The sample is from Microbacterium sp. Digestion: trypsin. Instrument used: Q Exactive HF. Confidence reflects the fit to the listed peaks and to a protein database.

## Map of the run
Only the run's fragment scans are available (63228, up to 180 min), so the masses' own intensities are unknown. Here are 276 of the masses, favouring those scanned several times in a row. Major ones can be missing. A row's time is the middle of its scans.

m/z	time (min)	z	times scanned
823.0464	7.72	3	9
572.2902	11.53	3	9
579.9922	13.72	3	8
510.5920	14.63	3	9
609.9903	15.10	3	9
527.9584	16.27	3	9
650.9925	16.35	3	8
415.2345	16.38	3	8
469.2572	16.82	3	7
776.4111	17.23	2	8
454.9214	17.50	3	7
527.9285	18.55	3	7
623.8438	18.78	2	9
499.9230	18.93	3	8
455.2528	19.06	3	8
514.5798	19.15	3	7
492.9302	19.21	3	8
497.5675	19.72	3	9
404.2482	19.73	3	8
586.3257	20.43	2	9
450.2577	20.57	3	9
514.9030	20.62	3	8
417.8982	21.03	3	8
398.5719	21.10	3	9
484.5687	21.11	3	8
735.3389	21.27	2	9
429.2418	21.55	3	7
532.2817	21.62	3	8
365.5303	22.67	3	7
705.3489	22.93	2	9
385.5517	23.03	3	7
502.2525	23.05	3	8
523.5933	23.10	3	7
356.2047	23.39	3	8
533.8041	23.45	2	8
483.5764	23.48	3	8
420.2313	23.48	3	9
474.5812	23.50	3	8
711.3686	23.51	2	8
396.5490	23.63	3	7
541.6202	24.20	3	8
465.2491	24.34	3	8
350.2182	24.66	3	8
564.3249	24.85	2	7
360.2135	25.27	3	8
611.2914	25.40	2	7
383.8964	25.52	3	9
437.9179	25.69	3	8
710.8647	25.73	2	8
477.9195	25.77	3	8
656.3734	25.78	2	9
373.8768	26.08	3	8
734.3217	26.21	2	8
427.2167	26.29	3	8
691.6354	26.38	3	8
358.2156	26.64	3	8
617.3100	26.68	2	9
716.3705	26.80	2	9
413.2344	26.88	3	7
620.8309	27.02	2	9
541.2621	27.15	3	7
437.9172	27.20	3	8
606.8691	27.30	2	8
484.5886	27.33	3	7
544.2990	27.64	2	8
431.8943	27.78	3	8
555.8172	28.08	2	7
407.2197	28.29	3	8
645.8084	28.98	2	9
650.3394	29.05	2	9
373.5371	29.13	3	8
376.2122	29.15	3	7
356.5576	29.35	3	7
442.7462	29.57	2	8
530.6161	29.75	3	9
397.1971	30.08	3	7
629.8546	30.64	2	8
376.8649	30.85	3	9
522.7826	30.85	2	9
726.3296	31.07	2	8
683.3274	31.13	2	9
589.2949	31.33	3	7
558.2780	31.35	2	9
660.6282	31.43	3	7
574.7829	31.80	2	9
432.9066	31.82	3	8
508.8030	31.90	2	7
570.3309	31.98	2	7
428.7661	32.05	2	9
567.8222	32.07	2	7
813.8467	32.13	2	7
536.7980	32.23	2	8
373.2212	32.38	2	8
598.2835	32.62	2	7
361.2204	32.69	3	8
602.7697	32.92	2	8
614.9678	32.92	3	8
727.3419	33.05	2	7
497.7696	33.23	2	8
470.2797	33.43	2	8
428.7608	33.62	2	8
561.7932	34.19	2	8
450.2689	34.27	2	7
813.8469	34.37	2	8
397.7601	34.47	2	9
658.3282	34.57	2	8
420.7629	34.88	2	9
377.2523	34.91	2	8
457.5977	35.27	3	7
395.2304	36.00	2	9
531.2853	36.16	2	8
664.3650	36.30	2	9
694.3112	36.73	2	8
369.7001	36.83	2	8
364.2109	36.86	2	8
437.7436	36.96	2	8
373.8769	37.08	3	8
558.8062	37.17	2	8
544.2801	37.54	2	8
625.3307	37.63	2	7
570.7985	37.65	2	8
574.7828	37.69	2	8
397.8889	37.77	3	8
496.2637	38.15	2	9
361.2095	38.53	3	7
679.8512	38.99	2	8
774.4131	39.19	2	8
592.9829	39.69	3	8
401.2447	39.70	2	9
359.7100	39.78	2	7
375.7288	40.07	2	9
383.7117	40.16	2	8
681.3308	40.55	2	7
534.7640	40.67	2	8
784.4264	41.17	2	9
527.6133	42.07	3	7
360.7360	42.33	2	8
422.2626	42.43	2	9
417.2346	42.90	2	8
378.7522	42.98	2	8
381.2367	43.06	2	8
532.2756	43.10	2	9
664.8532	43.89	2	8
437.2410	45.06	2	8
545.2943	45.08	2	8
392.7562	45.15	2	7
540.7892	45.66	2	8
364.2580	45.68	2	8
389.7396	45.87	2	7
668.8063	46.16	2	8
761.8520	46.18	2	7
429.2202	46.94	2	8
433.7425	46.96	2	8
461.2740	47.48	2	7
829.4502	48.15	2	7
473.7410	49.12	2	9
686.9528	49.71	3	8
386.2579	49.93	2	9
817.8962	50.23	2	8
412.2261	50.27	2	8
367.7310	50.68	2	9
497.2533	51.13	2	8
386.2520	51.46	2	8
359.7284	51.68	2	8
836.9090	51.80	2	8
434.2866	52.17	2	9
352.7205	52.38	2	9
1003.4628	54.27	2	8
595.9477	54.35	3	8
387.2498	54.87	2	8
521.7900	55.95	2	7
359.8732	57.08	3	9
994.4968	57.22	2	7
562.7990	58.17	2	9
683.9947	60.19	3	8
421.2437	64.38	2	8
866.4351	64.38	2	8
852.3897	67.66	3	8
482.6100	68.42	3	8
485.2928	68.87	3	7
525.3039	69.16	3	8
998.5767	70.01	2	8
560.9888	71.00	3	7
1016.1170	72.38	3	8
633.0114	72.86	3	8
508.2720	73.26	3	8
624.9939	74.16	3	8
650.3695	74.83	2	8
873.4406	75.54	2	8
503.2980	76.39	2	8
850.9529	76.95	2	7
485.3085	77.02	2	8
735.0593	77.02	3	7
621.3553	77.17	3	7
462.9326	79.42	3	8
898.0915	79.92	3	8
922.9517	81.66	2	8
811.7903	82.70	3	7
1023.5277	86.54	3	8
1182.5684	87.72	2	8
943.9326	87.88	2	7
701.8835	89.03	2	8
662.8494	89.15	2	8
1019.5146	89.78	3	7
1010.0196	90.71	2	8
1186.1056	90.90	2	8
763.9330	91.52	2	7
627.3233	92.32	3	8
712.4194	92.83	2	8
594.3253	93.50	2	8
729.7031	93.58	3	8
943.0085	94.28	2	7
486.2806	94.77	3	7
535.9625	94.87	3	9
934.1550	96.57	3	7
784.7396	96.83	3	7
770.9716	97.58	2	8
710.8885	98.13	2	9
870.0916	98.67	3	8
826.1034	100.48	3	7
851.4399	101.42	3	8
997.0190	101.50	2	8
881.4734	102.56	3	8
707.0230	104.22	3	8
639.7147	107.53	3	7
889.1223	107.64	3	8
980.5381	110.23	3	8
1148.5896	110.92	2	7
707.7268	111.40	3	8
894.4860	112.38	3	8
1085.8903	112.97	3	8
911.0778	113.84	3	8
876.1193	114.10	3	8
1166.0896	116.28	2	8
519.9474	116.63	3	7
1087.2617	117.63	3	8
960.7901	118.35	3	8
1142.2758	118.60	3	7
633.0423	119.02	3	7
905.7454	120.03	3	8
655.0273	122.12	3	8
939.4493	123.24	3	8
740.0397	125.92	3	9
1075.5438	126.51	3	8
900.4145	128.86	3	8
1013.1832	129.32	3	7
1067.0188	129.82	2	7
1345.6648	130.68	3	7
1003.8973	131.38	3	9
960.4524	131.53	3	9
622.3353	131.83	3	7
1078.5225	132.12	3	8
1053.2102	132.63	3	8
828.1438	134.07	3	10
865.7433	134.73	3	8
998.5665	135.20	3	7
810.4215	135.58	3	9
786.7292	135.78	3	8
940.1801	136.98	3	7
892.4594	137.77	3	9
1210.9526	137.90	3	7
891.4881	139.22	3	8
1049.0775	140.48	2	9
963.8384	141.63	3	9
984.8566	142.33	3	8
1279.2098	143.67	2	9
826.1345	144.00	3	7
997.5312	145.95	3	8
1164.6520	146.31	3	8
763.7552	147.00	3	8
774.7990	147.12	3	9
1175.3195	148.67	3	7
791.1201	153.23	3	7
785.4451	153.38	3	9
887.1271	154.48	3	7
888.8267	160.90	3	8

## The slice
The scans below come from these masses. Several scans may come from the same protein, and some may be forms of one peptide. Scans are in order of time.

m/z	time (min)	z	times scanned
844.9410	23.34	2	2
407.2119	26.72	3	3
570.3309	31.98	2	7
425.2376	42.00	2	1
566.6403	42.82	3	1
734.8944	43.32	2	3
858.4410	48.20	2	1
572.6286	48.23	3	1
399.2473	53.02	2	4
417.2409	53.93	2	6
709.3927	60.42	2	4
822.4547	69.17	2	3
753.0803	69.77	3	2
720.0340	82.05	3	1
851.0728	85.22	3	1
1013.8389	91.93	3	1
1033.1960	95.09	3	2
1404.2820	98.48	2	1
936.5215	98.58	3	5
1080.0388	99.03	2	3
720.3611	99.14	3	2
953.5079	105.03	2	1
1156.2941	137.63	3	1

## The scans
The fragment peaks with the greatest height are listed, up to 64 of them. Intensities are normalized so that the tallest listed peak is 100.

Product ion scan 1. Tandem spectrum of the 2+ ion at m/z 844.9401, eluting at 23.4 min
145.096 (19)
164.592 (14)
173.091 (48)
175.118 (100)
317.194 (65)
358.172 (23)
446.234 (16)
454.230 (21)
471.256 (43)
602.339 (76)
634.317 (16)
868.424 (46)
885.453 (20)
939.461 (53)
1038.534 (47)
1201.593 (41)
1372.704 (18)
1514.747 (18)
Peak assignments: a2 (145.096), b2 (173.091), y1 (175.118), y3 (317.194), b4 (358.172), y4 (446.234), b5-NH3 (454.230), b5 (471.256), y5 (602.339), b6 (634.317), y8-NH3 (868.424), y8 (885.453), y9-NH3 (939.461), y10-NH3 (1038.534), y11-NH3 (1201.593), b13 (1372.704), b15 (1514.747)
Putative peptide: TAANLYVAPADREAAR
How sure: confident, 99%

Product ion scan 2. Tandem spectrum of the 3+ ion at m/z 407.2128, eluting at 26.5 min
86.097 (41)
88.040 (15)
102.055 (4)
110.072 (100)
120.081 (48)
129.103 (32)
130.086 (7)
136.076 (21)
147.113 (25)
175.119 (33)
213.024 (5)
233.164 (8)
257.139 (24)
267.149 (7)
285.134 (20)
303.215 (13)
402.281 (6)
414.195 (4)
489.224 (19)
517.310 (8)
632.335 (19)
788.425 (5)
Peak assignments: imm(D) (88.040), imm(H) (110.072), imm(F) (120.081), y1 (175.119), a2 (257.139), b2 (285.134), y2 (303.215), y3 (402.281), b3-H2O (414.195), b4 (489.224), y4 (517.310), y5 (632.335), y7 (788.425)
Putative peptide: HFFGVDDVKR
How sure: confident, 99%

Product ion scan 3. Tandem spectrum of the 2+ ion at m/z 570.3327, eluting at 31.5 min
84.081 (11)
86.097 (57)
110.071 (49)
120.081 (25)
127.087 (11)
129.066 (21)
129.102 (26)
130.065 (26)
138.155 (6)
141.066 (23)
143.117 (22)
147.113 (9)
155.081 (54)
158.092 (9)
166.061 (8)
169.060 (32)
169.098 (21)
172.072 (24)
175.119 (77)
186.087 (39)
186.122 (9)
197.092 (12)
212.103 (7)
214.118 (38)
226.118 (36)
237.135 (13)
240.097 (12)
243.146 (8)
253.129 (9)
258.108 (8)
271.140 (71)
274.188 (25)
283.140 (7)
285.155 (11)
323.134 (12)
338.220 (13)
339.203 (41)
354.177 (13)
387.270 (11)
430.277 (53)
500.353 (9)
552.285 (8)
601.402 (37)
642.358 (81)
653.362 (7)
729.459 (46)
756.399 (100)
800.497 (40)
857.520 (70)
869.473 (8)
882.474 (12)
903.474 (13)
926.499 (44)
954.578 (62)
Peak assignments: imm(L/I) (86.097), a2 (158.092), b2-NH3 (169.060), y1 (175.119), b2 (186.087), int PGA (226.118), y2 (274.188), b3 (283.140), b4-NH3 (323.134), int PGAQ (354.177), y3 (387.270), y4 (500.353), y5 (601.402), y6 (729.459), y7 (800.497), y8 (857.520), y9 (954.578)
Putative peptide: ANPGAQTLIVR
How sure: confident, 99%
From: Glycosyl transferase (NMQ05_09545, A0ACD4B189, Microbacterium maritypicum)

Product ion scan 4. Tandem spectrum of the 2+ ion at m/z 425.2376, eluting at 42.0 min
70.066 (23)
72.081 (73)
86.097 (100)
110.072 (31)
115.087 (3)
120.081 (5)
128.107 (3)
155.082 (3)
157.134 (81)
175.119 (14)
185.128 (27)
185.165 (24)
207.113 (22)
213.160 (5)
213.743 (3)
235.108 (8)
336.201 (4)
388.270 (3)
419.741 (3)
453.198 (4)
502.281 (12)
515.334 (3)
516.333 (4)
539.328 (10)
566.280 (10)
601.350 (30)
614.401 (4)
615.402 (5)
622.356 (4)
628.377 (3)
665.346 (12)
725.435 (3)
Peak assignments: imm(V) (72.081), imm(L/I) (86.097), a2 (157.134), y1 (175.119), b2 (185.128), int IV-CO (185.165), int IV (213.160), y3 (453.198), y4-CH4SO (502.281), y4 (566.280), y5-CH4SO (601.350), y5 (665.346)
Putative peptide: AIVLM[Oxidation]MR
How sure: tentative, 55%
Lower-ranked matches: AIVLMM[Oxidation]R [tentative, 40%]
The fragments leave the site open.
From: Cytochrome bc1 complex Rieske iron-sulfur subunit (F6W70_10195, A0AAD3X840, Microbacterium maritypicum)

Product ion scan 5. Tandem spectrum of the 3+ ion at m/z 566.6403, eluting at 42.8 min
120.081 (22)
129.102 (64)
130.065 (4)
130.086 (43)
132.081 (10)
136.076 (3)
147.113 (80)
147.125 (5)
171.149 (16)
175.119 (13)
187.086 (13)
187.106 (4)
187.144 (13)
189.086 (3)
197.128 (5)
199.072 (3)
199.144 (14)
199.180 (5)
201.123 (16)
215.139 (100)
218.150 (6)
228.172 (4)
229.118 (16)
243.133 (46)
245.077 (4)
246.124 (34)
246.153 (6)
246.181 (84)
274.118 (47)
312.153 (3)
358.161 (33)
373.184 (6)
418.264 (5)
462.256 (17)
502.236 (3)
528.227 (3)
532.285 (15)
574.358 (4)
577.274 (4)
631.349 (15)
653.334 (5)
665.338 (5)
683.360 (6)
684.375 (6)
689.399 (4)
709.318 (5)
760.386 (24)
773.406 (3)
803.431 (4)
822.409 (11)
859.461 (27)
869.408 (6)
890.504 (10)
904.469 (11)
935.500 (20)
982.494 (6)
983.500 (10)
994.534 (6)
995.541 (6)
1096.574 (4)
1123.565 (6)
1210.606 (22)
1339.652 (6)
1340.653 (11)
Peak assignments: y1-H2O (129.102), y1-NH3 (130.086), y1 (147.113), int PV (197.128), int DL-CO (201.123), a2 (215.139), y2-H2O (228.172), int DL (229.118), b2 (243.133), int ED (245.077), y2 (246.181), int PVD (312.153), b3 (358.161), y4 (462.256), int PVDTD (528.227), y7 (773.406), y10-H2O (1096.574)
Putative peptide: IEDLIGRQPVDTDVK
How sure: confident, 99%

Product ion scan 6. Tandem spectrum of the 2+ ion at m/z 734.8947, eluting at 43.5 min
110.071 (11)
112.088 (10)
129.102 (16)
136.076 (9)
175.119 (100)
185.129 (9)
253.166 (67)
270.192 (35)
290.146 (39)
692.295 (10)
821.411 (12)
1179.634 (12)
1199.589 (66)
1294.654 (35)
Peak assignments: imm(R-NH3) (112.088), y1 (175.119), b2-NH3 (253.166), b2 (270.192), y2 (290.146), b10 (1179.634), y10 (1199.589), b11 (1294.654)
Putative peptide: LRPEQLIEAEDR
How sure: fairly confident, 90%
From: Cytochrome bc1 complex Rieske iron-sulfur subunit (F6W70_10195, A0AAD3X840, Microbacterium maritypicum)

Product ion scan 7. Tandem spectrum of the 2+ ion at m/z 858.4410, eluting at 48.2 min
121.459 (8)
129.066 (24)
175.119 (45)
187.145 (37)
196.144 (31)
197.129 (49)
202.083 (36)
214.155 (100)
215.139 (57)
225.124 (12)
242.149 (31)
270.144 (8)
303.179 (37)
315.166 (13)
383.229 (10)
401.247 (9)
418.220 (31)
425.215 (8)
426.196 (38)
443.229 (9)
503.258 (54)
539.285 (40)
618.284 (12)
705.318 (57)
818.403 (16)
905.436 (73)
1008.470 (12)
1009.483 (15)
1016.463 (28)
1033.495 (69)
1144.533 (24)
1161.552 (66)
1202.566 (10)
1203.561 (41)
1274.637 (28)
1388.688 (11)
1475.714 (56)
Peak assignments: y1 (175.119), a2 (187.145), b2-H2O (197.129), b2 (215.139), b4-H2O (383.229), b4 (401.247), y3 (418.220), y9 (1008.470), y11 (1202.566)
Putative peptide: TLVSIGHTSSTVDGWR
How sure: fairly confident, 90%
Another precursor seems to contribute: QISNLQQSISDAEQR, charge 2, m/z 858.93; its peaks: b2 (242.149), y2 (303.179), b4 (443.229), y4 (503.258), y5 (618.284), y6 (705.318), y7 (818.403), y8 (905.436), y9 (1033.495), y10 (1161.552), y11 (1274.637), y13 (1475.714)

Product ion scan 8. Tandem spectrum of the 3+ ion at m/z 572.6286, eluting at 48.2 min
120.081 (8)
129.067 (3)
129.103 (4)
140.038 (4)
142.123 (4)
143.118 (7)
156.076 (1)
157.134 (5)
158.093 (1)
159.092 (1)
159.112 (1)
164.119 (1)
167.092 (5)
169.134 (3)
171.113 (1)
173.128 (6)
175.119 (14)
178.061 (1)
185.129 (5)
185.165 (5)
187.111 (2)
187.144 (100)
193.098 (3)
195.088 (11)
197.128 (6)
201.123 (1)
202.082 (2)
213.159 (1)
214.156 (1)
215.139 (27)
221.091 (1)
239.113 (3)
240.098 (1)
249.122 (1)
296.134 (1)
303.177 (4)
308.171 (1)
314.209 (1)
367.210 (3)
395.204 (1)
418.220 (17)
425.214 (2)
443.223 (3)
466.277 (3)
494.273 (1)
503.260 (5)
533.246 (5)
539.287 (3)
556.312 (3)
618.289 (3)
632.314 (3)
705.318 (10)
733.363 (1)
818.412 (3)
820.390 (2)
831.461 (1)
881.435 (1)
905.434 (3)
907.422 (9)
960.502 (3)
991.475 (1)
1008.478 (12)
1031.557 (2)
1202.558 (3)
The same neutral mass as scan 7, in a different charge state and at about the same time. Recurring here: scan 7's b2, y1, y3, y9 and y11.
Peak assignments: int IG-CO (143.118), y1-NH3 (158.093), imm(W) (159.092), int GH-CO (167.092), int IG (171.113), int SI-CO (173.128), y1 (175.119), int LV-CO (185.165), a2 (187.144), int GH (195.088), b2-H2O (197.128), int SI (201.123), int LV (213.159), b2 (215.139), int HT (239.113), int GHT (296.134), int IGH (308.171), b3 (314.209), int SIGH (395.204), y3 (418.220), y4 (533.246), y5 (632.314), y6 (733.363), y7 (820.390), y8 (907.422), y9 (1008.478), y11 (1202.558)
Putative peptide: TLVSIGHTSSTVDGWR
How sure: confident, 99%
Another precursor seems to contribute: QISNLQQSISDAEQR, charge 3, m/z 572.96; its peaks: y2 (303.177), b4 (443.223), y4 (503.260), b5 (556.312), y5 (618.289), y6 (705.318), y8 (905.434)

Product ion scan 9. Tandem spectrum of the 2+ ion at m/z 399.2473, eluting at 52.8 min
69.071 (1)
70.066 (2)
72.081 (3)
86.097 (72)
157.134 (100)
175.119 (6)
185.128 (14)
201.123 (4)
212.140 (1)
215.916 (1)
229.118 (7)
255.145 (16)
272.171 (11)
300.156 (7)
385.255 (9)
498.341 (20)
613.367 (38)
Peak assignments: imm(P) (70.066), imm(L/I) (86.097), a2 (157.134), y1 (175.119), b2 (185.128), int ID-CO (201.123), int ID (229.118), y2-NH3 (255.145), y2 (272.171), b3 (300.156), y3 (385.255), y4 (498.341), y5 (613.367)
Putative peptide: AIDLLPR
How sure: confident, 99%

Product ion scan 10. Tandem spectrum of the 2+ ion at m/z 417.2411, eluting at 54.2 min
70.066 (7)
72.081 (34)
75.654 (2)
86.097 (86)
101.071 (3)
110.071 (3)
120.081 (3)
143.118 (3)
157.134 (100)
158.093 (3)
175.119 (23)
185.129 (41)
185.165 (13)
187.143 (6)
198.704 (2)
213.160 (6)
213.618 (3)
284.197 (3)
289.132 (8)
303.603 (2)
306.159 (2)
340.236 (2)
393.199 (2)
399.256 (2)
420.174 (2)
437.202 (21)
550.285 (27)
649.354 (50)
Peak assignments: imm(V) (72.081), imm(L/I) (86.097), a2 (157.134), y1-NH3 (158.093), y1 (175.119), b2 (185.129), int IV-CO (185.165), int IV (213.160), b3 (284.197), y2-NH3 (289.132), y2 (306.159), y3-NH3 (420.174), y3 (437.202), y4 (550.285), y5 (649.354)
Putative peptide: AIVLMMR
How sure: confident, 99%
From: Cytochrome bc1 complex Rieske iron-sulfur subunit (F6W70_10195, A0AAD3X840, Microbacterium maritypicum)

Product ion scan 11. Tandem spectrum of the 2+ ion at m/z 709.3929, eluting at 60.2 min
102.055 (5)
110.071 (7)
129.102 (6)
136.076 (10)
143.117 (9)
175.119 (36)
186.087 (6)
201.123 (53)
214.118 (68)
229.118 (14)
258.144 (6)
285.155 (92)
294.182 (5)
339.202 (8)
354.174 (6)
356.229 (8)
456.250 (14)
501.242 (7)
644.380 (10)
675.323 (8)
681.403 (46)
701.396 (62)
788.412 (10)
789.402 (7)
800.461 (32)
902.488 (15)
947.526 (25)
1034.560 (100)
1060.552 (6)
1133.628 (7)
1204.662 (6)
Peak assignments: y1 (175.119), int NA (186.087), b2 (214.118), int AVS (258.144), b3 (285.155), y7 (701.396), y8 (800.461), y9 (947.526), y10 (1034.560), y11 (1133.628), y12 (1204.662)
Putative peptide: VNAVSFVGSTPIAR
How sure: confident, 99%

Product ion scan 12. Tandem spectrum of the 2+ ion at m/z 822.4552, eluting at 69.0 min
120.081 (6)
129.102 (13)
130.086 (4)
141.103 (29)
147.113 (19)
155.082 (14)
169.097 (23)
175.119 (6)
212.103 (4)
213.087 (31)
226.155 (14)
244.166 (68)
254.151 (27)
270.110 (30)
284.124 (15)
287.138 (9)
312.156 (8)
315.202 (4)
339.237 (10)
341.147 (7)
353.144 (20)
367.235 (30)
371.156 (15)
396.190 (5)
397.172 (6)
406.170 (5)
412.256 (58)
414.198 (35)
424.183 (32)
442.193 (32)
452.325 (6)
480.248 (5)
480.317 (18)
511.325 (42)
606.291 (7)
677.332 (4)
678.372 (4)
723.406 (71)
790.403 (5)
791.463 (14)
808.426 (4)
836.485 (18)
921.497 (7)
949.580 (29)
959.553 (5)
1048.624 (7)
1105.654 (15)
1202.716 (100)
Peak assignments: y1-H2O (129.102), y1-NH3 (130.086), a2 (141.103), y1 (147.113), int PG (155.082), b2 (169.097), int PD (213.087), y2-H2O (226.155), y2 (244.166), int PGV (254.151), int PDG (270.110), b3 (284.124), int PDV (312.156), y3 (315.202), b4 (341.147), int PGVI (367.235), int PDGT (371.156), y4 (412.256), a5 (414.198), b5-H2O (424.183), b5 (442.193), int PDVPA (480.248), int PGVII (480.317), y5 (511.325), b8-H2O (677.332), y7 (723.406), b9-H2O (790.403), b9 (808.426), y8 (836.485), b10 (921.497), y9 (949.580), y10 (1048.624), y11 (1105.654), y12 (1202.716)
Putative peptide: APDGTPGVIIPDVPAPK
How sure: confident, 99%

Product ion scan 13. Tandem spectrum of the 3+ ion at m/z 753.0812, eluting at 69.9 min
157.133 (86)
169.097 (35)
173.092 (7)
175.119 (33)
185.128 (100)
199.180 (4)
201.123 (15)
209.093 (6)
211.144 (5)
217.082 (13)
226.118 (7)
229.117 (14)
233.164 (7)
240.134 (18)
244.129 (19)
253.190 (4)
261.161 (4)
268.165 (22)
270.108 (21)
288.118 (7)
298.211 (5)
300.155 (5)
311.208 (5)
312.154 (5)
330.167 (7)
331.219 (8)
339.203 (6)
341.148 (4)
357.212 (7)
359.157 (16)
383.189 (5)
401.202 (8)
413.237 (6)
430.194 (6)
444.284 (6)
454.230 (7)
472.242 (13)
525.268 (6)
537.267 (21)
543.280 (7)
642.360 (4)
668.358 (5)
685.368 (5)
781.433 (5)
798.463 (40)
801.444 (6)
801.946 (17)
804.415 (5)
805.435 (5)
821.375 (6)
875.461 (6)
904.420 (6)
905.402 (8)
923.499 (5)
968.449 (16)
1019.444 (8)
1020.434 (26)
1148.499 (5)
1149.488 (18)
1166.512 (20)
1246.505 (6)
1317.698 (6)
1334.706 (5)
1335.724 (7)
Peak assignments: a2 (157.133), y1 (175.119), b2 (185.128), int TAA-H2O (226.118), int AAP (240.134), int TAA (244.129), int PAV (268.165), int GPD (270.108), int DTA (288.118), b3 (298.211), int LDT-H2O (312.154), int LDT (330.167), y2 (331.219), int LPQ (339.203), int DTAA (359.157), int GPDL (383.189), int LDTA (401.202), b4 (413.237), int DLPQ (454.230), y9-H2O²⁺ (525.268), int PLGGPD (537.267), y5 (685.368), y6-NH3 (781.433), y6 (798.463), y15²⁺ (801.444), y12-NH3 (1317.698), y12 (1334.706)
Putative peptide: ALLDTAAPAVPLGGPDLPQERR
How sure: fairly confident, 90%

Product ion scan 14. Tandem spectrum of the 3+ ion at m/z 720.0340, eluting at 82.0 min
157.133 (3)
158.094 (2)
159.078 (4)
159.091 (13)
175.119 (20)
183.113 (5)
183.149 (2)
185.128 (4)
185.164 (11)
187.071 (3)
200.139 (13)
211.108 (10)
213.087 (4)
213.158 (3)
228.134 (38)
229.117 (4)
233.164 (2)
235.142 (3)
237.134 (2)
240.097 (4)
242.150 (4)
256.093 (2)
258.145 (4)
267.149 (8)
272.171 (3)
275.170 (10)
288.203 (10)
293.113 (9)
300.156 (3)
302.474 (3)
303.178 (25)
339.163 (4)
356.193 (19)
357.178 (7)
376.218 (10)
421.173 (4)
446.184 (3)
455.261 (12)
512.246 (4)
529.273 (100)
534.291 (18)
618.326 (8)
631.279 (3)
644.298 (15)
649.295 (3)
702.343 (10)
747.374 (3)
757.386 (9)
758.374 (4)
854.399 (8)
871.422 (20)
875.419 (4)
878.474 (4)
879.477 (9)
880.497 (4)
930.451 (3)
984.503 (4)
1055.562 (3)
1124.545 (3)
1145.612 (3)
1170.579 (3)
Peak assignments: int AL-CO (157.133), y1-NH3 (158.094), int DA-CO (159.078), y1 (175.119), int AL (185.128), int DA (187.071), a2 (200.139), b2-NH3 (211.108), int DP (213.087), b2 (228.134), int LD (229.117), int QL (242.150), int YE (293.113), int LDA (300.156), y2 (303.178), b3-NH3 (339.163), b3 (356.193), int QLD (357.178), int YEQ (421.173), b4 (455.261), y4-NH3 (512.246), y4 (529.273), b5 (618.326), y5 (644.298), b6 (747.374), y6 (757.386), y7-NH3 (854.399), y7 (871.422), b7 (875.419), y8 (984.503), y9 (1055.562), y10 (1170.579)
Putative peptide: VQQVYEQLDALNLDPEQR
How sure: confident, 99%

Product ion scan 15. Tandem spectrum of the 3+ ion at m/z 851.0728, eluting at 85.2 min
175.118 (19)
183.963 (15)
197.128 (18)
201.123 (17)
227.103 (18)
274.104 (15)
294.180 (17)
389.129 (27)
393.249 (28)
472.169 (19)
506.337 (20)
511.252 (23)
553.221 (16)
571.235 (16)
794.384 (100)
Peak assignments: int VP (197.128), int TV (201.123), b3 (274.104), int VPP (294.180), b4 (389.129), int VPPV (393.249), b5-H2O (472.169), int PPVVL (506.337), y4 (511.252), b6-H2O (571.235), y6 (794.384)
Putative peptide: TGDDTVPPVVLTM[Oxidation]TQADPWSNYK
How sure: tentative, 60%
From: Glycosyl transferase (NMQ05_09545, A0ACD4B189, Microbacterium maritypicum), if the peptide is right

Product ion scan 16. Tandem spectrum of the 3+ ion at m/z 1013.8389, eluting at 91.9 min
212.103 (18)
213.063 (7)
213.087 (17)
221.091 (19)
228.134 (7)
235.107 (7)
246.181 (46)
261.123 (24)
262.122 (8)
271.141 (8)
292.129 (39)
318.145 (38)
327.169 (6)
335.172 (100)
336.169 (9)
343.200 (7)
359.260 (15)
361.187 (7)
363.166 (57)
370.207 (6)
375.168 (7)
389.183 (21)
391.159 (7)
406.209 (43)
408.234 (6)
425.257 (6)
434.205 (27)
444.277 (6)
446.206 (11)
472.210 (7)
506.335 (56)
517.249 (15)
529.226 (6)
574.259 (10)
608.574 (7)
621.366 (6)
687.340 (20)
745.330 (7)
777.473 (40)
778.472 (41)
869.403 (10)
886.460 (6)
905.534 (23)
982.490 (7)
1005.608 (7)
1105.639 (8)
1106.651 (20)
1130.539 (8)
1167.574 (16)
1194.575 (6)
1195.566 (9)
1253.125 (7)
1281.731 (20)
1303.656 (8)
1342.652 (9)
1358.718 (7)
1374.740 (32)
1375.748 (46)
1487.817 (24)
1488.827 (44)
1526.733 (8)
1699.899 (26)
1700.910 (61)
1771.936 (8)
Peak assignments: none
Putative peptide: not identified
Part of the spectrum fits: AAGYATGLGDEGGFAPDLPSNREGLDFLVK, charge 3, m/z 1013.17; its peaks: y2 (246.181), b4 (363.166), b5 (434.205), y4 (506.335), y12 (1374.740), y13 (1487.817), y15 (1699.899)

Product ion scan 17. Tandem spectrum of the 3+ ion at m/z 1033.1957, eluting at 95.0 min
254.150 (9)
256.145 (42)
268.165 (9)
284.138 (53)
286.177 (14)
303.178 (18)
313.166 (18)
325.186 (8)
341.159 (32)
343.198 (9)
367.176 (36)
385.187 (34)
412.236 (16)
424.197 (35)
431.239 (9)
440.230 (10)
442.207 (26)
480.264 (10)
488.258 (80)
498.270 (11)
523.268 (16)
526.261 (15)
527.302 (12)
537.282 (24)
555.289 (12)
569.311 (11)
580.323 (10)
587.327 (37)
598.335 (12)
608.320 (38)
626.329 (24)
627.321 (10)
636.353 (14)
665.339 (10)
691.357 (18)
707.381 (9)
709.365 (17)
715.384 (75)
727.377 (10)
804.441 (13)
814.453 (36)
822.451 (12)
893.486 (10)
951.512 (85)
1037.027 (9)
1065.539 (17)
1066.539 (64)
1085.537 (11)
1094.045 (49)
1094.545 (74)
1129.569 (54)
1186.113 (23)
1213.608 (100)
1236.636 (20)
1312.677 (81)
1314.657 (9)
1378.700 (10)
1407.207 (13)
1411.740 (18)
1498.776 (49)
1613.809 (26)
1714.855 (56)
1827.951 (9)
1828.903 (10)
Peak assignments: int VGP (254.150), int PW-CO (256.145), b3-H2O (268.165), int PW (284.138), b3 (286.177), y3 (303.178), b4-H2O (325.186), int GPW (341.159), b4 (343.198), int PWT-H2O (367.176), int PWT (385.187), y4 (431.239), int VGPW (440.230), int GPWT (442.207), y5 (488.258), int PWTL (498.270), int PWTLA (569.311), y6 (587.327), a6 (598.335), b6-H2O (608.320), b6 (626.329), b7-H2O (709.365), y7 (715.384), b7 (727.377), y8 (814.453), b8-H2O (822.451), b9-H2O (893.486), y9 (951.512), y20²⁺ (1037.027), y21²⁺ (1065.539), y10 (1066.539), y22-NH3²⁺ (1085.537), y22²⁺ (1094.045), y22²⁺ 13C (1094.545), y23²⁺ (1129.569), y24²⁺ (1186.113), y11 (1213.608), y25²⁺ (1236.636), y12 (1312.677), y13 (1411.740), y14 (1498.776), y15 (1613.809), y16 (1714.855), y17 (1827.951)
Putative peptide: SVVGPWTLAGGGSTITDSVVFDHVQVGQGAR
How sure: confident, 99%

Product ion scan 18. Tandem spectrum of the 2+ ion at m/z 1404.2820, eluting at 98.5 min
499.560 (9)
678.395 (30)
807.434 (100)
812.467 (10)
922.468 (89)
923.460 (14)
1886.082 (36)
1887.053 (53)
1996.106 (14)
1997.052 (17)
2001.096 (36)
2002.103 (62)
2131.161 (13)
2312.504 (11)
Peak assignments: y6 (678.395), y7 (807.434), b8 (812.467), y8 (922.468), b18 (1886.082), y18 (1996.106), b19 (2001.096), b19 13C (2002.103)
Putative peptide: VIFGPAARPLPQLPITVDDEGYLVAR
How sure: tentative, 60%
From: a variant or close relative of Cytochrome bc1 complex Rieske iron-sulfur subunit (F6W70_10195, A0AAD3X840, Microbacterium maritypicum), if the peptide is right

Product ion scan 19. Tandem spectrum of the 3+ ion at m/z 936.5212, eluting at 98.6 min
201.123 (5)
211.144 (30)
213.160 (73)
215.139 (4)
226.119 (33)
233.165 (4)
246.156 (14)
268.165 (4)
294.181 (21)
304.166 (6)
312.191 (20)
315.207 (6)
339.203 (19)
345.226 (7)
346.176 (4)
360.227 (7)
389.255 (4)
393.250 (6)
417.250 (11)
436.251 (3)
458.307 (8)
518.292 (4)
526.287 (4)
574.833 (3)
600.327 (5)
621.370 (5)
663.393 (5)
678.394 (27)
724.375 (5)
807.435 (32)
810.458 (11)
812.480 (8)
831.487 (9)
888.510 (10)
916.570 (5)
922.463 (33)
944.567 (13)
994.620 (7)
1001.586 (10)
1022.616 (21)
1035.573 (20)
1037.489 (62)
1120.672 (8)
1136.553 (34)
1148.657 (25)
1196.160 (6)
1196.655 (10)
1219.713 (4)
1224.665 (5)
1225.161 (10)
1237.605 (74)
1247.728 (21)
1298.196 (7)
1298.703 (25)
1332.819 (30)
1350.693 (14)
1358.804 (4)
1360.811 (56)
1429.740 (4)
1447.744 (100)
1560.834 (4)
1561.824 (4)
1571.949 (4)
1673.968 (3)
Peak assignments: int TV (201.123), int PL (211.144), b2 (213.160), int IT (215.139), int PQ (226.119), y2 (246.156), int PIT-H2O (294.181), int PIT (312.191), int LPQ (339.203), y3 (345.226), b3 (360.227), a4 (389.255), b4 (417.250), y4 (458.307), int PITVD (526.287), y5 (621.370), y6 (678.394), y13²⁺ (724.375), y7 (807.435), b8 (812.480), y8 (922.463), a10 (994.620), b10 (1022.616), y9 (1037.489), y10 (1136.553), y22²⁺ (1196.160), y22²⁺ 13C (1196.655), y23²⁺ (1224.665), y23²⁺ 13C (1225.161), y11 (1237.605), b12 (1247.728), y24²⁺ (1298.196), a13 (1332.819), y12 (1350.693), b13 (1360.811), y13-H2O (1429.740), y13 (1447.744), y14 (1560.834)
Putative peptide: VIFGPAARPLPQLPITVDDEGYLVAR
How sure: confident, 99%
From: a variant or close relative of Cytochrome bc1 complex Rieske iron-sulfur subunit (F6W70_10195, A0AAD3X840, Microbacterium maritypicum)

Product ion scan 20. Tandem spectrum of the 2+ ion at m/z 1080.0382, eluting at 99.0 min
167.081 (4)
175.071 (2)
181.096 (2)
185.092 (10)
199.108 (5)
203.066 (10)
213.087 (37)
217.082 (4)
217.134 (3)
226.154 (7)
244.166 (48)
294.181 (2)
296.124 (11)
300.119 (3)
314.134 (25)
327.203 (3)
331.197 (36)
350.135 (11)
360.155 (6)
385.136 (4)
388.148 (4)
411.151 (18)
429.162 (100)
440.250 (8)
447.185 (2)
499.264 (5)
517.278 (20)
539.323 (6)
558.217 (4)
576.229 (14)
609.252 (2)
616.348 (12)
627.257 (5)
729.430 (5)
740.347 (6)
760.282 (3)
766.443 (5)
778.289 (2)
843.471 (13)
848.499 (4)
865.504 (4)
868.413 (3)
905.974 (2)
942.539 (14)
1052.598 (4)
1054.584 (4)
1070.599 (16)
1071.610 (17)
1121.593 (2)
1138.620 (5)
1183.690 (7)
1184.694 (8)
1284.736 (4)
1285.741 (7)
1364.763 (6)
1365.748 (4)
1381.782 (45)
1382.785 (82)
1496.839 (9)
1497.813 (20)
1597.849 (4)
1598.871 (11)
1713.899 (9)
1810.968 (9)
Peak assignments: a2 (175.071), b2 (203.066), y2-H2O (226.154), y2 (244.166), int PDT-H2O (296.124), int PDT (314.134), int VNL (327.203), y3 (331.197), b3 (350.135), int DFP (360.155), int PDTD (429.162), int PTLQ (440.250), b4 (447.185), y4-H2O (499.264), y4 (517.278), int PTLQV (539.323), y5 (616.348), y6 (729.430), b7-H2O (760.282), b7 (778.289), y7 (843.471), y8 (942.539), y9-H2O (1052.598), y9 (1070.599), y9 13C (1071.610), y10 (1183.690), y10 13C (1184.694), y11 (1284.736), y12-NH3 (1364.763), y12 (1381.782), y14 (1597.849)
Putative peptide: SDFPDTDPTLQVNLVWSPK
How sure: confident, 99%

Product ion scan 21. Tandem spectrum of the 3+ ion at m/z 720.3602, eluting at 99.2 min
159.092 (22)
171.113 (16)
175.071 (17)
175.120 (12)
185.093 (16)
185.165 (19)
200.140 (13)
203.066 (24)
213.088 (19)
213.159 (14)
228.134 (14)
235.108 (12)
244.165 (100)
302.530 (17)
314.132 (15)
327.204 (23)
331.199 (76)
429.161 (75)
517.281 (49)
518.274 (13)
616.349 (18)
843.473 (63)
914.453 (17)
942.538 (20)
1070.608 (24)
The same neutral mass as scan 20, in a different charge state and at about the same time. Shared peaks include that scan's b2, y2, y3, y4, y5, y7, y8 and y9.
Peak assignments: imm(W) (159.092), a2 (175.071), int SP (185.093), int LV-CO (185.165), int QV-CO (200.140), b2 (203.066), int PD (213.088), int LV (213.159), int QV (228.134), y2 (244.165), int VNL (327.204), y3 (331.199), int PDTD (429.161), y4 (517.281), y5 (616.349), y7 (843.473), y8 (942.538), y9 (1070.608)
Putative peptide: SDFPDTDPTLQVNLVWSPK
How sure: fairly confident, 90%

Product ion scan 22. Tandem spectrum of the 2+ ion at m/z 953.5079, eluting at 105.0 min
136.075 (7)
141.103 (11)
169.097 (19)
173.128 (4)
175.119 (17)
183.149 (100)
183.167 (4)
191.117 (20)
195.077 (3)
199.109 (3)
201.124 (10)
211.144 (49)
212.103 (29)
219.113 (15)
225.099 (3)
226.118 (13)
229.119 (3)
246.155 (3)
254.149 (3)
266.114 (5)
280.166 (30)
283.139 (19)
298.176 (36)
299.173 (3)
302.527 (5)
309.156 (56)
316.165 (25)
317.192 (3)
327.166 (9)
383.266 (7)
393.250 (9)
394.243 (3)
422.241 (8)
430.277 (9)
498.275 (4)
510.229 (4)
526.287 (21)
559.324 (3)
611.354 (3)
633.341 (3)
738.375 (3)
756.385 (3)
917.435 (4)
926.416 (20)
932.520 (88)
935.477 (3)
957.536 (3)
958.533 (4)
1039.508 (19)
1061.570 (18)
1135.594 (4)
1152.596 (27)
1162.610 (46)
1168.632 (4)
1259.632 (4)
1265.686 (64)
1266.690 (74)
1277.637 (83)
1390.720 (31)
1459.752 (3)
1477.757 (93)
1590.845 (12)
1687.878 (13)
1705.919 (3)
Peak assignments: imm(Y) (136.075), int IS-CO (173.128), y1 (175.119), int PI-CO (183.149), a2 (191.117), int IS (201.124), int PI (211.144), b2 (219.113), int ID (229.119), y2 (246.155), int PIS-H2O (280.166), int PIS (298.176), b3 (316.165), y3 (317.192), y4 (430.277), b5-H2O (498.275), int PISID (526.287), y5 (559.324), b6-H2O (611.354), y8 (932.520), y9 (1061.570), y10 (1162.610), y11-H2O (1259.632), y11 (1277.637), y12 (1390.720), y13-H2O (1459.752), y13 (1477.757), y14 (1590.845), y15 (1687.878)
Putative peptide: AFPISIDTEPYLELAAR
How sure: fairly confident, 90%
Another precursor seems to contribute: HSVADSTLDILPAGTIPPNPAELLTSAR, charge 3, m/z 952.84; its peaks: b2 (225.099), b5 (510.229), b9 (926.416), y9 (957.536), b10 (1039.508), b11 (1152.596), y11 (1168.632), y12 (1265.686)

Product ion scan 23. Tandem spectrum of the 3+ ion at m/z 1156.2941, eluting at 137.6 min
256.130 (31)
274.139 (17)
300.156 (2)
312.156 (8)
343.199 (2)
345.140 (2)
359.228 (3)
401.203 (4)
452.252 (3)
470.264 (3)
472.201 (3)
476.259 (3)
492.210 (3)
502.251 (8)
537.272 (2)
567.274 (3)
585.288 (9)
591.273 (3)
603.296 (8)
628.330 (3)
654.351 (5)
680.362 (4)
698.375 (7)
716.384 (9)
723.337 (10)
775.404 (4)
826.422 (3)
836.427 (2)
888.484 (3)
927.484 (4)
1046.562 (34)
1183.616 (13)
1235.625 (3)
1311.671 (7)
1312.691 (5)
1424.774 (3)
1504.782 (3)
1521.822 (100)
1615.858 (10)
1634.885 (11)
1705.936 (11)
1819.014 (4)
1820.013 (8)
Peak assignments: b3-H2O (256.130), b3 (274.139), int AID (300.156), int TLQ (343.199), int SEQ (345.140), int TAID (401.203), int EQVL (470.264), int PLGAH (476.259), int FSEQ (492.210), b5 (502.251), y4 (537.272), b6-H2O (585.288), b6 (603.296), b7-H2O (698.375), b7 (716.384), y6 (723.337), b8-H2O (826.422), y7 (836.427), b9-H2O (927.484), y9 (1046.562), y10 (1183.616), y12 (1311.671), y13 (1424.774), y14-NH3 (1504.782), y14 (1521.822), y15 (1634.885), y16 (1705.936), y17 (1819.014), y17 13C (1820.013)
Putative peptide: TTAIDTLQTIFSEQVLAIPLGAHPLLGEFNTR
How sure: fairly confident, 90%

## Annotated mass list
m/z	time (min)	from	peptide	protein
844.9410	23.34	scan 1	TAANLYVAPADREAAR	-
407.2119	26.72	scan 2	HFFGVDDVKR	-
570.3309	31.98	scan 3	ANPGAQTLIVR	Glycosyl transferase (A0ACD4B189)
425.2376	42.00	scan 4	AIVLM[Oxidation]MR (site uncertain)	Cytochrome bc1 complex Rieske iron-sulfur subunit (A0AAD3X840)
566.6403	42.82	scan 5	IEDLIGRQPVDTDVK	-
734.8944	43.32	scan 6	LRPEQLIEAEDR	Cytochrome bc1 complex Rieske iron-sulfur subunit (A0AAD3X840)
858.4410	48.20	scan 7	TLVSIGHTSSTVDGWR	-
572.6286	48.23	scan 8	TLVSIGHTSSTVDGWR	-
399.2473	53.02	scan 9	AIDLLPR	-
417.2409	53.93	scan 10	AIVLMMR	Cytochrome bc1 complex Rieske iron-sulfur subunit (A0AAD3X840)
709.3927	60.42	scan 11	VNAVSFVGSTPIAR	-
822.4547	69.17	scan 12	APDGTPGVIIPDVPAPK	-
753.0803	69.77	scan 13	ALLDTAAPAVPLGGPDLPQERR	-
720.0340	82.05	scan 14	VQQVYEQLDALNLDPEQR	-
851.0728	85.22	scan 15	TGDDTVPPVVLTM[Oxidation]TQADPWSNYK (uncertain)	Glycosyl transferase (A0ACD4B189), if the peptide is right
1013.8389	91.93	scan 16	no label	-
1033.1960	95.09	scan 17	SVVGPWTLAGGGSTITDSVVFDHVQVGQGAR	-
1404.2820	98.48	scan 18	VIFGPAARPLPQLPITVDDEGYLVAR (uncertain)	a variant or close relative of Cytochrome bc1 complex Rieske iron-sulfur subunit (A0AAD3X840), if the peptide is right
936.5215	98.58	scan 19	VIFGPAARPLPQLPITVDDEGYLVAR	a variant or close relative of Cytochrome bc1 complex Rieske iron-sulfur subunit (A0AAD3X840)
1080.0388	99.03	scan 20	SDFPDTDPTLQVNLVWSPK	-
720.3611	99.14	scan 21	SDFPDTDPTLQVNLVWSPK	-
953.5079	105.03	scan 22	AFPISIDTEPYLELAAR	-
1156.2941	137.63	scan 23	TTAIDTLQTIFSEQVLAIPLGAHPLLGEFNTR	-

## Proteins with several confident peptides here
- Scans 4, 6, 10 and 19: 3 peptides of Cytochrome bc1 complex Rieske iron-sulfur subunit (F6W70_10195, A0AAD3X840, Microbacterium maritypicum) or of its close relatives. Scan 18 may belong here too.